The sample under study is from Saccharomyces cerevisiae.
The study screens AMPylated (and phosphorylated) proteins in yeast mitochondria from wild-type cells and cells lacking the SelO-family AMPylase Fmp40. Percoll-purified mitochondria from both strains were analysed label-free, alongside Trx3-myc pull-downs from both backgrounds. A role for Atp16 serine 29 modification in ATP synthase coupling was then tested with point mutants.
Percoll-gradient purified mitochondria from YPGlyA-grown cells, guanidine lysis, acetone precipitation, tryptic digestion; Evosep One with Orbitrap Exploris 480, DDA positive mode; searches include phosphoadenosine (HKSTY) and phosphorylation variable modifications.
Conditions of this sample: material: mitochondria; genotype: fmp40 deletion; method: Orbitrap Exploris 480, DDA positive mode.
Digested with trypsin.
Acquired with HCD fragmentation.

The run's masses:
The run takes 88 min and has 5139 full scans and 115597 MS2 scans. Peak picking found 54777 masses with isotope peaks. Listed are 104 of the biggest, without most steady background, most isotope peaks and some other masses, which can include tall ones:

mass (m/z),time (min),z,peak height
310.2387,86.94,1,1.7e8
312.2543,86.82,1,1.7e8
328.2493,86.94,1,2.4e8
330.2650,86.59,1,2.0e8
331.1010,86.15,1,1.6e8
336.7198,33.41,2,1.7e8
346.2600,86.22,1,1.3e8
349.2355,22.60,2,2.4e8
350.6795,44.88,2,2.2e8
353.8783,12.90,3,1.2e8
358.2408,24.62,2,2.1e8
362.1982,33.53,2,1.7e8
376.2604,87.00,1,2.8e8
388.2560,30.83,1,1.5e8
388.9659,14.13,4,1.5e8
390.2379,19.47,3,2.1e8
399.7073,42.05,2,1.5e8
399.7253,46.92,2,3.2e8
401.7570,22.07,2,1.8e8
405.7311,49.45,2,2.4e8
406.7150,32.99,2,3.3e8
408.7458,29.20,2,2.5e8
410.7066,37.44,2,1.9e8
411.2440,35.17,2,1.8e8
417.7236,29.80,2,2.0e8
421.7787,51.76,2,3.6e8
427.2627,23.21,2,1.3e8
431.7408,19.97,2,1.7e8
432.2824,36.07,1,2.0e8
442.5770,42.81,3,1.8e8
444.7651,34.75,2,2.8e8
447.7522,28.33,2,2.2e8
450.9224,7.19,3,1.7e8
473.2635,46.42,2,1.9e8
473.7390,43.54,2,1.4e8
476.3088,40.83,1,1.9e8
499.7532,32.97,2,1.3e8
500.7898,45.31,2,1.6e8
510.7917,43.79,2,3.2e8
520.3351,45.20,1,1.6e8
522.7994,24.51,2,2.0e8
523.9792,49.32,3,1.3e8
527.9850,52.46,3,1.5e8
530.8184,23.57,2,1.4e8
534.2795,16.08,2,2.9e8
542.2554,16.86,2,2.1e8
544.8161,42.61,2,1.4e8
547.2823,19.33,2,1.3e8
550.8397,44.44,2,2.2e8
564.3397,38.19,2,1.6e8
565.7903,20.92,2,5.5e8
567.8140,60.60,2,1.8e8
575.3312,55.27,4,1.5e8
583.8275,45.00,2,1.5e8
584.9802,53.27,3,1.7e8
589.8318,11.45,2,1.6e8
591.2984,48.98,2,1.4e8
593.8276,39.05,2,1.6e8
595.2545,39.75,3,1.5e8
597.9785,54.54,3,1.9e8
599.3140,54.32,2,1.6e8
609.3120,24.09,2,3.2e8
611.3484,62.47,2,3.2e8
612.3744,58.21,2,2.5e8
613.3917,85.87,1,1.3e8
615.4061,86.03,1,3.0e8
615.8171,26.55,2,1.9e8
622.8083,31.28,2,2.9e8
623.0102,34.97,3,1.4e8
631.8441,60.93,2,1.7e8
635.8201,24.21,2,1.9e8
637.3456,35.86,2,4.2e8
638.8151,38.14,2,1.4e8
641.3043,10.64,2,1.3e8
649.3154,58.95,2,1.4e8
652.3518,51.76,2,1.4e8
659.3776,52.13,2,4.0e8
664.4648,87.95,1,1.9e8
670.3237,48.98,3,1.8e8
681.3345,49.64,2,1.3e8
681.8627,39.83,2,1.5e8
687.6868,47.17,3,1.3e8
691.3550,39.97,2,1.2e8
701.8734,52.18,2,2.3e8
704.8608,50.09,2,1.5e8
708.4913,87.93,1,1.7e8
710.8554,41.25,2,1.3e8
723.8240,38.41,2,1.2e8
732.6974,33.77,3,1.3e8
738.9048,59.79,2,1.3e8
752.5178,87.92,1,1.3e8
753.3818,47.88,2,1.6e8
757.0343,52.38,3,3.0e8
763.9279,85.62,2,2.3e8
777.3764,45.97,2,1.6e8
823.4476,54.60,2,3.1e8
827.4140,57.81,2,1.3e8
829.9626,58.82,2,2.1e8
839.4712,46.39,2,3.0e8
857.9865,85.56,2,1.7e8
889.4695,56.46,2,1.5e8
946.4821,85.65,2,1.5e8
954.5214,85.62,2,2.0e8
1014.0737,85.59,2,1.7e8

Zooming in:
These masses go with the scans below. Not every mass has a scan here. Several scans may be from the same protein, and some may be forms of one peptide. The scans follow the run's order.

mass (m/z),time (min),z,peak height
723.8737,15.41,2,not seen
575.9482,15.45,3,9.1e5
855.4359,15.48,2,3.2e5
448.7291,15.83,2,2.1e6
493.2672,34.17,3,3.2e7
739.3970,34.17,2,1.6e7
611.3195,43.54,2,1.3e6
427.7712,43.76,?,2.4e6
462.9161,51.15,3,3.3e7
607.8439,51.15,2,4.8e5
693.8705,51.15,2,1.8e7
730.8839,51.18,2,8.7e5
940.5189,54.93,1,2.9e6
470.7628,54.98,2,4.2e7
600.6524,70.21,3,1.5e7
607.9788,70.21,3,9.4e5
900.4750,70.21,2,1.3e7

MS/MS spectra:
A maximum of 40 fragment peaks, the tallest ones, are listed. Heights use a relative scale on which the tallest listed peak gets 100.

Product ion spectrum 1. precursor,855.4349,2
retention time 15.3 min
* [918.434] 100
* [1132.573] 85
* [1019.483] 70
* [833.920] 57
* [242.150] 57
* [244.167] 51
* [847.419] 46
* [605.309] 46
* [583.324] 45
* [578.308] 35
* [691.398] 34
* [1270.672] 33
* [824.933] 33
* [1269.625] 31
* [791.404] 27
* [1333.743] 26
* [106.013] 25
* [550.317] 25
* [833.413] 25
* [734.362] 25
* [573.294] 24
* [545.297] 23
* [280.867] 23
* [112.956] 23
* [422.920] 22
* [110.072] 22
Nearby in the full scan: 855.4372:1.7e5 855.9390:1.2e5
Candidate sequences:
#1 LQAQHLTPSEPNAGPK + a sodium ion in place of a proton (+21.982 Da) (site open) (tentative, 40%)
#2 something unlisted (tentative, 60%)
Protein: Succinate/fumarate mitochondrial transporter (SFC1, P33303), if the peptide is right
Assigned peaks: 110.072 is immonium H; 242.150 is b2; 244.167 is y2; 578.308 is b5; 583.324 is y6; 691.398 is b6; 918.434 is y9; 1019.483 is y10; 1132.573 is y11; 1269.625 is y12

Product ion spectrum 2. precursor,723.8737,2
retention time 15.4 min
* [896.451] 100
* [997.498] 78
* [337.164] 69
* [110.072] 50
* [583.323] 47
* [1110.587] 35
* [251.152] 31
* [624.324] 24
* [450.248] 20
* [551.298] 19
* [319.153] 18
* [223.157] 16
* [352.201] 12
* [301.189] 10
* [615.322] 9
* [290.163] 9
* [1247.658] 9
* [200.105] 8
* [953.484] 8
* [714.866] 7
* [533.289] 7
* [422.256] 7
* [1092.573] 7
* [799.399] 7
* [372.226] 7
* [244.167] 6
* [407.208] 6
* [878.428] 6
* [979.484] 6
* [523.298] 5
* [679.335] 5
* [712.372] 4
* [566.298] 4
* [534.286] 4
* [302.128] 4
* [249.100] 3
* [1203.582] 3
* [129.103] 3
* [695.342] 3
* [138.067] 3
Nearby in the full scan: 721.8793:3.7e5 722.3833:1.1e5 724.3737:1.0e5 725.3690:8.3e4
Candidate sequences:
#1 AQHLTPSEPNAGPK (confident, 99%)
Protein: Succinate/fumarate mitochondrial transporter (SFC1, P33303)
Assigned peaks: 110.072 is immonium H; 129.103 is y1-H2O; 200.105 is b2; 223.157 is int HL-CO; 244.167 is y2; 251.152 is int HL; 301.189 is y3; 319.153 is b3-H2O; 337.164 is b3; 352.201 is int HLT; 372.226 is y4; 422.256 is a4; 450.248 is b4; 523.298 is a5; 533.289 is b5-H2O; 551.298 is b5; 566.298 is y6-NH3; 583.323 is y6; 615.322 is y12-H2O 2+; 624.324 is y12 2+; 695.342 is y7-NH3; 712.372 is y7; 714.866 is precursor-H2O 2+; 799.399 is y8; 896.451 is y9; 979.484 is y10-H2O; 997.498 is y10; 1092.573 is y11-H2O; 1110.587 is y11; 1203.582 is b12

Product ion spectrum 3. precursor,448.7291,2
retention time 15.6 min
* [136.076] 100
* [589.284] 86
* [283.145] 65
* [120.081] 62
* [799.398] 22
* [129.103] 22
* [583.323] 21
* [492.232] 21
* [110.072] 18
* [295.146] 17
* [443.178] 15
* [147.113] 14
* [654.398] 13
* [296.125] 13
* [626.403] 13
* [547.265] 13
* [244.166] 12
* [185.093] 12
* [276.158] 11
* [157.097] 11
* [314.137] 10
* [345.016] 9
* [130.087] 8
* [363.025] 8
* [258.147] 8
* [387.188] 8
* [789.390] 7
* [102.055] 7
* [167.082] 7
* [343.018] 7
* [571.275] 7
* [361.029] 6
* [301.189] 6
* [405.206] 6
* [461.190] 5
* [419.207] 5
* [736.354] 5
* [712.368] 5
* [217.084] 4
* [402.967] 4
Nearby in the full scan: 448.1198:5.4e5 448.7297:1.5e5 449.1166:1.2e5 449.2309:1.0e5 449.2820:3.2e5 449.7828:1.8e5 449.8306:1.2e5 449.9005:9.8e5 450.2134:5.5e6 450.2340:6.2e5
Relative to scan 2, this peptide measures about 550.29 Da lighter. Shared peaks include that scan's y2, y3, y6, y7 and y8.
Candidate sequences:
#1 PSEPNAGPK (confident, 99%)
Protein: Succinate/fumarate mitochondrial transporter (SFC1, P33303)
Assigned peaks: 102.055 is immonium E; 129.103 is y1-H2O; 130.087 is y1-NH3; 147.113 is y1; 157.097 is a2; 167.082 is b2-H2O; 185.093 is b2; 244.166 is y2; 296.125 is b3-H2O; 301.189 is y3; 314.137 is b3; 583.323 is y6; 712.368 is y7; 799.398 is y8

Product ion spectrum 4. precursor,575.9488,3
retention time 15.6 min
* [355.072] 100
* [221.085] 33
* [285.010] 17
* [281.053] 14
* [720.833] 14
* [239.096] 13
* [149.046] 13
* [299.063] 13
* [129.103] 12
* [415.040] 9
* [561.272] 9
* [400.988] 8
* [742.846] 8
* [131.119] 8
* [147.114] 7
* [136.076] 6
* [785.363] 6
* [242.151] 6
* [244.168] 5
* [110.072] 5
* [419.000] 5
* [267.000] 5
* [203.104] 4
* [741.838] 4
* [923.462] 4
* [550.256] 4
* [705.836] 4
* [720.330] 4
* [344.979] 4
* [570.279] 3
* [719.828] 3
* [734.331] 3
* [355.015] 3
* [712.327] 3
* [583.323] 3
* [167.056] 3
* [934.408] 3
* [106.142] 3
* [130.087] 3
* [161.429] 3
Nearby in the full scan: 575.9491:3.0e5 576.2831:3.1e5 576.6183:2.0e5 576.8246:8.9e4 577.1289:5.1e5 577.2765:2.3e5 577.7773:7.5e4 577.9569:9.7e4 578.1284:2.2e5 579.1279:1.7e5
Candidate sequences:
#1 LQAQHLTPSEPNAGPK with a calcium ion in place of two protons (+37.947 Da) (unlocalised) (tentative, 40%)
#2 something unlisted (tentative, 60%)
Protein: Succinate/fumarate mitochondrial transporter (SFC1, P33303), if the peptide is right
Assigned peaks: 110.072 is immonium H; 129.103 is y1-H2O; 130.087 is y1-NH3; 147.114 is y1; 242.151 is b2; 244.168 is y2; 561.272 is b5-NH3; 570.279 is precursor-NH3 3+; 583.323 is y6; 734.331 is y14-NH3 2+; 741.838 is b14 2+; 742.846 is y14 2+; 934.408 is y9

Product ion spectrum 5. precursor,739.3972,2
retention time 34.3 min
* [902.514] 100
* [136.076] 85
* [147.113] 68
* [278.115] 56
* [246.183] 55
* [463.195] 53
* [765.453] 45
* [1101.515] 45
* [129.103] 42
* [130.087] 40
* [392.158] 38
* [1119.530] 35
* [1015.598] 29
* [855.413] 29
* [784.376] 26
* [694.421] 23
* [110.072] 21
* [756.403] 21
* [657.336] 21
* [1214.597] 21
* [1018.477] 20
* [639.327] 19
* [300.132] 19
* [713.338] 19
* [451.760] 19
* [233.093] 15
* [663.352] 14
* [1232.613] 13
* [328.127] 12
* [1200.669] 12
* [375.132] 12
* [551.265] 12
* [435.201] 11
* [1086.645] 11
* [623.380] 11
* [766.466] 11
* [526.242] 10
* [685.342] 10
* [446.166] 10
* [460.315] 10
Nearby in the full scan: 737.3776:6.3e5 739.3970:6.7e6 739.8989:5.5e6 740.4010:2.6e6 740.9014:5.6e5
Candidate sequences:
#1 YNNAIHAAYTIVK (confident, 99%)
Protein: Succinate/fumarate mitochondrial transporter (SFC1, P33303)
Assigned peaks: 110.072 is immonium H; 129.103 is y1-H2O; 130.087 is y1-NH3; 136.076 is immonium Y; 147.113 is y1; 246.183 is y2; 278.115 is b2; 300.132 is int NNA; 375.132 is b3-NH3; 392.158 is b3; 435.201 is a4; 446.166 is b4-NH3; 451.760 is y8 2+; 460.315 is y4; 463.195 is b4; 551.265 is b10-H2O 2+; 623.380 is y5; 657.336 is b12-H2O 2+; 685.342 is a6; 694.421 is y6; 713.338 is b6; 765.453 is y7; 784.376 is b7; 855.413 is b8; 902.514 is y8; 1015.598 is y9; 1018.477 is b9; 1086.645 is y10; 1101.515 is b10-H2O; 1119.530 is b10; 1200.669 is y11; 1214.597 is b11-H2O; 1232.613 is b11

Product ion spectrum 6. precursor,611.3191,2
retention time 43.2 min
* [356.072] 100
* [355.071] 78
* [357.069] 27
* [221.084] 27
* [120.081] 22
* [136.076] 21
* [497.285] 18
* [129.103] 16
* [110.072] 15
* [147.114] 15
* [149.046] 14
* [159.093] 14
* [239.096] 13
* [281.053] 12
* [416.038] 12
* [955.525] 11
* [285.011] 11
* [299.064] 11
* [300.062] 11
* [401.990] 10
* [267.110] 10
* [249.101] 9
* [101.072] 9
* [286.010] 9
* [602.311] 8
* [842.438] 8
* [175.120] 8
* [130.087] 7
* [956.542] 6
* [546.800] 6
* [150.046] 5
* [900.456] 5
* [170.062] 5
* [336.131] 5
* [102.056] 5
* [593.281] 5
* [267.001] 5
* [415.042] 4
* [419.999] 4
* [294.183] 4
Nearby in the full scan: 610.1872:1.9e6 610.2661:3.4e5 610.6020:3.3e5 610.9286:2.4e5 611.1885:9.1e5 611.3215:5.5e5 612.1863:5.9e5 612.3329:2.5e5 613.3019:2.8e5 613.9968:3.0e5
Candidate sequences:
#1 EHLENLGIFK, carrying a sodium ion in place of a proton (+21.982 Da) at an undetermined site (leaning, 75%)
#2 something unlisted (doubtful, 25%)
Protein: Succinate/fumarate mitochondrial transporter (SFC1, P33303), if the peptide is right
Assigned peaks: 102.056 is a1; 110.072 is immonium H; 120.081 is immonium F; 129.103 is y1-H2O; 130.087 is y1-NH3; 147.114 is y1; 249.101 is b2-H2O; 267.110 is b2; 294.183 is y2; 546.800 is y9 2+; 602.311 is precursor-H2O 2+; 842.438 is y7; 955.525 is y8

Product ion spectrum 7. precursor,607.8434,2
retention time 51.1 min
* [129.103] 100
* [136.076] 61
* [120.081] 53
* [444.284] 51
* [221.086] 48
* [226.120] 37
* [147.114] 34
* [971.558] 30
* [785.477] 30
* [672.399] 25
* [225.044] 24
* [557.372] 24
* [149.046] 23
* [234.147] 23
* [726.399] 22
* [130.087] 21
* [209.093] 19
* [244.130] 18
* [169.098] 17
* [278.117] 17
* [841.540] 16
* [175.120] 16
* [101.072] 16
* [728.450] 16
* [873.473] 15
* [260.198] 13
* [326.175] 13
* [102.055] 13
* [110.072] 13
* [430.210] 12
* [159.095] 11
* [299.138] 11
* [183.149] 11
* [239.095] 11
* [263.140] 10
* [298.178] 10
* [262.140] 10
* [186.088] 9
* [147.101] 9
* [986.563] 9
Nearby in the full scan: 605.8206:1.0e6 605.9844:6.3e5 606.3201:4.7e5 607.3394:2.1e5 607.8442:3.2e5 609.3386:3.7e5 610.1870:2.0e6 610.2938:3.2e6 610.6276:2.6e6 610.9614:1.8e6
Candidate sequences:
#1 DKWIDLPISK (confident, 99%)
Protein: NADH-cytochrome b5 reductase 2 (MCR1, P36060)
Assigned peaks: 129.103 is y1-H2O; 130.087 is y1-NH3; 147.114 is y1; 159.095 is immonium W; 226.120 is b2-H2O; 234.147 is y2; 244.130 is b2; 298.178 is int PIS; 326.175 is int DLP; 430.210 is b3; 444.284 is y4; 557.372 is y5; 672.399 is y6; 785.477 is y7; 971.558 is y8

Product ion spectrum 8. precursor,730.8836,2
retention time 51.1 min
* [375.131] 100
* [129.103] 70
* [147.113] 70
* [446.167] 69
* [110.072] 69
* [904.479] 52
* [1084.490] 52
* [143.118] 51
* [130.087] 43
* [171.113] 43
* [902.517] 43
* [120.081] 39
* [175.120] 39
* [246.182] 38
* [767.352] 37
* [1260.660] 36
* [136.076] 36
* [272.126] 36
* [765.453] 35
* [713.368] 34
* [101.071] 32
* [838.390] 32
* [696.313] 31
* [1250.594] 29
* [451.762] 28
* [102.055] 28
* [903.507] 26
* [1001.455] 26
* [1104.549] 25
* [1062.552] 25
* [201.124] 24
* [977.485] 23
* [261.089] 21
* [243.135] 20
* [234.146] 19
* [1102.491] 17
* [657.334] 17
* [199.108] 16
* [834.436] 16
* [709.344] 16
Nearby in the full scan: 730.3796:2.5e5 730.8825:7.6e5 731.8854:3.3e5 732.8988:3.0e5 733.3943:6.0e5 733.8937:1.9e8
Against scan 5, the neutral mass is about 17.03 Da lighter. Recurring here: that scan's y1, y2, y7, y8 and y8 2+. Moved by the same mass: that scan's b2 to 261.089, b3 to 375.131, b4 to 446.167, b6 to 696.313, b7 to 767.352.
Candidate sequences:
#1 YN[-17.0265]NAIHAAYTIVK (tentative, 55%)
#2 YNN[-17.0265]AIHAAYTIVK (doubtful, 15%)
#3 something unlisted (doubtful, 30%)
Protein: Succinate/fumarate mitochondrial transporter (SFC1, P33303), if the peptide is right
Assigned peaks (top candidate): 110.072 is immonium H; 129.103 is y1-H2O; 130.087 is y1-NH3; 136.076 is immonium Y; 147.113 is y1; 246.182 is y2; 261.089 is b2; 375.131 is b3; 446.167 is b4; 451.762 is y8 2+; 696.313 is b6; 765.453 is y7; 767.352 is b7; 838.390 is b8; 902.517 is y8; 1001.455 is b9; 1084.490 is b10-H2O; 1102.491 is b10

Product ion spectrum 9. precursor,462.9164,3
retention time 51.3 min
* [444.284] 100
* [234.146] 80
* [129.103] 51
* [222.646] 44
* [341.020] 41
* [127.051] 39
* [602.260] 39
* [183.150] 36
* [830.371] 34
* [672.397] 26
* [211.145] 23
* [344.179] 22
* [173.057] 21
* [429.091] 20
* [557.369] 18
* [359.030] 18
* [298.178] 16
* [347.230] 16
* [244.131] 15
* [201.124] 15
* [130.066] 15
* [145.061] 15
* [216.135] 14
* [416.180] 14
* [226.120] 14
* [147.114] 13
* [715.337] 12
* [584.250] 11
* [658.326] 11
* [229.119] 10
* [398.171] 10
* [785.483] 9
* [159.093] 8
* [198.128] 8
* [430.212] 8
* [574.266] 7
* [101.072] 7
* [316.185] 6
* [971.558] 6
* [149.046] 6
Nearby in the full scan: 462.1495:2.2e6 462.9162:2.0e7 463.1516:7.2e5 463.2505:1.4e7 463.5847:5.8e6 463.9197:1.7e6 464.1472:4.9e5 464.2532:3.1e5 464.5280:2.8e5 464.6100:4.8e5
Relative to scan 7, the neutral mass is about 172.06 Da heavier. The two peak together, so the shorter may have broken off the longer in the ion source. The peaks in common include that scan's y1, y2, y4, y5, y6, y7 and y8. Shifted by that mass: scan 7's b2 to 416.180 (b4 here), b3 to 602.260 (b5 here).
Candidate sequences:
#1 GDDKWIDLPISK (confident, 99%)
Protein: NADH-cytochrome b5 reductase 2 (MCR1, P36060)
Assigned peaks: 129.103 is y1-H2O; 145.061 is a2; 147.114 is y1; 159.093 is immonium W; 173.057 is b2; 183.150 is int LP-CO; 201.124 is int IS; 211.145 is int LP; 216.135 is y2-H2O; 222.646 is y4 2+; 229.119 is int ID; 234.146 is y2; 244.131 is int DK; 298.178 is int PIS; 347.230 is y3; 398.171 is b4-H2O; 416.180 is b4; 430.212 is int DKW; 444.284 is y4; 557.369 is y5; 574.266 is a5; 584.250 is b5-H2O; 602.260 is b5; 672.397 is y6; 785.483 is y7; 830.371 is b7; 971.558 is y8

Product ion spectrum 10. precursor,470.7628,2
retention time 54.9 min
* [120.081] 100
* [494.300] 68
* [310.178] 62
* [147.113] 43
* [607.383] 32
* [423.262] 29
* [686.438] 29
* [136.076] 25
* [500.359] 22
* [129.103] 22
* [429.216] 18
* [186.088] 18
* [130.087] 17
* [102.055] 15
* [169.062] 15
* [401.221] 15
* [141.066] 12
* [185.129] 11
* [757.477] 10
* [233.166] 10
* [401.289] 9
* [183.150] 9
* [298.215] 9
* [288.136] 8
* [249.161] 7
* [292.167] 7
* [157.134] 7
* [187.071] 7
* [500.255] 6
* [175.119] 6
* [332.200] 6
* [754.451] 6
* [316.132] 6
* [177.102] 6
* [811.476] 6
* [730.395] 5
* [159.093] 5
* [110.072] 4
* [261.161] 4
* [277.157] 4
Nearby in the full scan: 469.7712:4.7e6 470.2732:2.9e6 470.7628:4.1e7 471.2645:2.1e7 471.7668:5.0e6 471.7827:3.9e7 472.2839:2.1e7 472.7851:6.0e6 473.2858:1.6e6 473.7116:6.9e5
Candidate sequences:
#1 EGFLALYK (confident, 99%)
Protein: Succinate/fumarate mitochondrial transporter (SFC1, P33303)
Assigned peaks: 102.055 is a1; 120.081 is immonium F; 129.103 is y1-H2O; 130.087 is y1-NH3; 136.076 is immonium Y; 147.113 is y1; 157.134 is int LA-CO; 169.062 is b2-H2O; 185.129 is int LA; 187.071 is b2; 233.166 is int FL-CO; 249.161 is int LY-CO; 261.161 is int FL; 277.157 is int LY; 292.167 is y2-H2O; 298.215 is int LAL; 310.178 is y2; 316.132 is b3-H2O; 332.200 is int FLA; 423.262 is y3; 429.216 is b4-H2O; 494.300 is y4; 500.255 is b5-H2O; 607.383 is y5; 754.451 is y6; 811.476 is y7

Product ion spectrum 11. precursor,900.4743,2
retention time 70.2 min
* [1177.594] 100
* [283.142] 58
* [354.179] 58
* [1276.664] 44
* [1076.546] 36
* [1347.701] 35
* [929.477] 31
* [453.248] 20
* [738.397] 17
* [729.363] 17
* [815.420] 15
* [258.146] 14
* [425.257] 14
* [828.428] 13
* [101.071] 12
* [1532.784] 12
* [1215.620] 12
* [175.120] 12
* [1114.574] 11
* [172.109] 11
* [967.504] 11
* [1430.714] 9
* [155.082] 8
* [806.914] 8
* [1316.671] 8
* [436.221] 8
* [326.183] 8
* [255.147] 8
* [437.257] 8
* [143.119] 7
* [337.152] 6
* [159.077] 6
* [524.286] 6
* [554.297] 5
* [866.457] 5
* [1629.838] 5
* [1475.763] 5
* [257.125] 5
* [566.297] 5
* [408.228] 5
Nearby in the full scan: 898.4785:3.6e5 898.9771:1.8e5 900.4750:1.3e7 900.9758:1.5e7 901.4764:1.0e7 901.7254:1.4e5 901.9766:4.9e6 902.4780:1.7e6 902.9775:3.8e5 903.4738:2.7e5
Candidate sequences:
#1 VAPGQAVTFTVYEYVR (confident, 99%)
Protein: Succinate/fumarate mitochondrial transporter (SFC1, P33303)
Assigned peaks: 101.071 is immonium Q; 143.119 is a2; 155.082 is int PG; 175.120 is y1; 257.125 is int GQA; 283.142 is int PGQ; 354.179 is int APGQ; 436.221 is b5-NH3; 437.257 is y3; 453.248 is b5; 524.286 is b6; 554.297 is int PGQAVT; 566.297 is y4; 729.363 is y5; 806.914 is y14-NH3 2+; 815.420 is y14 2+; 828.428 is y6; 929.477 is y7; 1076.546 is y8; 1177.594 is y9; 1276.664 is y10; 1347.701 is y11; 1475.763 is y12; 1532.784 is y13; 1629.838 is y14

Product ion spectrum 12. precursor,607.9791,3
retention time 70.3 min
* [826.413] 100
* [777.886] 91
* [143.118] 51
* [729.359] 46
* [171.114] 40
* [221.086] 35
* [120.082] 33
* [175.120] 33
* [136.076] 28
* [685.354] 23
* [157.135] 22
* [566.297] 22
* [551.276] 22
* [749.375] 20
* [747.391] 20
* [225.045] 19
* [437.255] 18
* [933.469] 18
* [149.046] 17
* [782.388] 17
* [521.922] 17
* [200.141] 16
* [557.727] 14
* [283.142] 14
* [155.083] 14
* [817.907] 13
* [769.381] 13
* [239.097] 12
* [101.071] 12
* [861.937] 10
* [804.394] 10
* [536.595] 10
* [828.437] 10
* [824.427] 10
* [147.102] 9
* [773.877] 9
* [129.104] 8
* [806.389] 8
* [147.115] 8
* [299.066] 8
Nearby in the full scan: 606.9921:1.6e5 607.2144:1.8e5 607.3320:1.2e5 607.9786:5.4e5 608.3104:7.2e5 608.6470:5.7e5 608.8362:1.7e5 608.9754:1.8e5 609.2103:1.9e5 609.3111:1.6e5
Candidate sequences: unassigned

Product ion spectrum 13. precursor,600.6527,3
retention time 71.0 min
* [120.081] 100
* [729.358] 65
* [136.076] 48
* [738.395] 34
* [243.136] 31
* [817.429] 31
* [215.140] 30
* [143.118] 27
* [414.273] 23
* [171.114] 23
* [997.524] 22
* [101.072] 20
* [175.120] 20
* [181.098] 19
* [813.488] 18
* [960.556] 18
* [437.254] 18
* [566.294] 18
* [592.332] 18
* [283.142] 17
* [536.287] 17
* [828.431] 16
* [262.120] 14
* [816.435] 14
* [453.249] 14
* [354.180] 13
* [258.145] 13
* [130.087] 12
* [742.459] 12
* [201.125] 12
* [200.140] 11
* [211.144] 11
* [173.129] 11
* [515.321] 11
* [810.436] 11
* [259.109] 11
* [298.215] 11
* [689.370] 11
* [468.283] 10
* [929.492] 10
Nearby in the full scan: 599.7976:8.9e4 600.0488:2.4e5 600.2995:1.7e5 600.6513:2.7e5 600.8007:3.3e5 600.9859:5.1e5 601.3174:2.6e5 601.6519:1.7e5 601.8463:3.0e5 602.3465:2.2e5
The same neutral mass as scan 11, in a different charge state. The peaks in common include that scan's b5, y1, y3, y4, y5 and y6.
Candidate sequences:
#1 VAPGQAVTFTVYEYVR (fairly confident, 90%)
Protein: Succinate/fumarate mitochondrial transporter (SFC1, P33303)
Assigned peaks: 101.072 is immonium Q; 120.081 is immonium F; 136.076 is immonium Y; 143.118 is a2; 171.114 is b2; 173.129 is int VT-CO; 175.120 is y1; 201.125 is int VT; 283.142 is int PGQ; 354.180 is int APGQ; 437.254 is y3; 453.249 is b5; 566.294 is y4; 729.358 is y5; 828.431 is y6

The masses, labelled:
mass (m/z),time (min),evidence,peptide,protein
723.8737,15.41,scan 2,AQHLTPSEPNAGPK,SFC1
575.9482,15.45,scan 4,LQAQHLTPSEPNAGPK with a calcium ion in place of two protons (+37.947 Da) (unlocalised) (only a guess),"SFC1, if the peptide is right"
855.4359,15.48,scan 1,LQAQHLTPSEPNAGPK with a sodium ion in place of a proton (+21.982 Da) (unlocalised) (only a guess),"SFC1, if the peptide is right"
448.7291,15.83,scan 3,PSEPNAGPK,SFC1
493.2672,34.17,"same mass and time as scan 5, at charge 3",YNNAIHAAYTIVK,SFC1
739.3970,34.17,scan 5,YNNAIHAAYTIVK,SFC1
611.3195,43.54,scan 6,EHLENLGIFK with a sodium ion in place of a proton (+21.982 Da); the site is not settled (uncertain),"SFC1, if the peptide is right"
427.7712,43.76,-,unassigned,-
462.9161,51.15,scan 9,GDDKWIDLPISK,MCR1
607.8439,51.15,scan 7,DKWIDLPISK,MCR1
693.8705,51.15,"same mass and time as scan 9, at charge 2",GDDKWIDLPISK,MCR1
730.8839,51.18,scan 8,YN[-17.0265]NAIHAAYTIVK (uncertain),"SFC1, if the peptide is right"
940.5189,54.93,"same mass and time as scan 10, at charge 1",EGFLALYK,SFC1
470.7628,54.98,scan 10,EGFLALYK,SFC1
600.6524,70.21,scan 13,VAPGQAVTFTVYEYVR,SFC1
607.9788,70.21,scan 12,unassigned,-
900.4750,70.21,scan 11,VAPGQAVTFTVYEYVR,SFC1

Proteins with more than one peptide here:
- Scans 2, 3, 5, 10, 11 and 13: 5 peptides of Succinate/fumarate mitochondrial transporter (SFC1, P33303). These scans cover residues 66-73, 141-167 and 286-301 of its 322 residues. Scans 1, 4, 6 and 8 may belong here too.
- Scans 7 and 9: 2 peptides of NADH-cytochrome b5 reductase 2 (MCR1, P36060). These scans cover residues 49-60 of its 302 residues.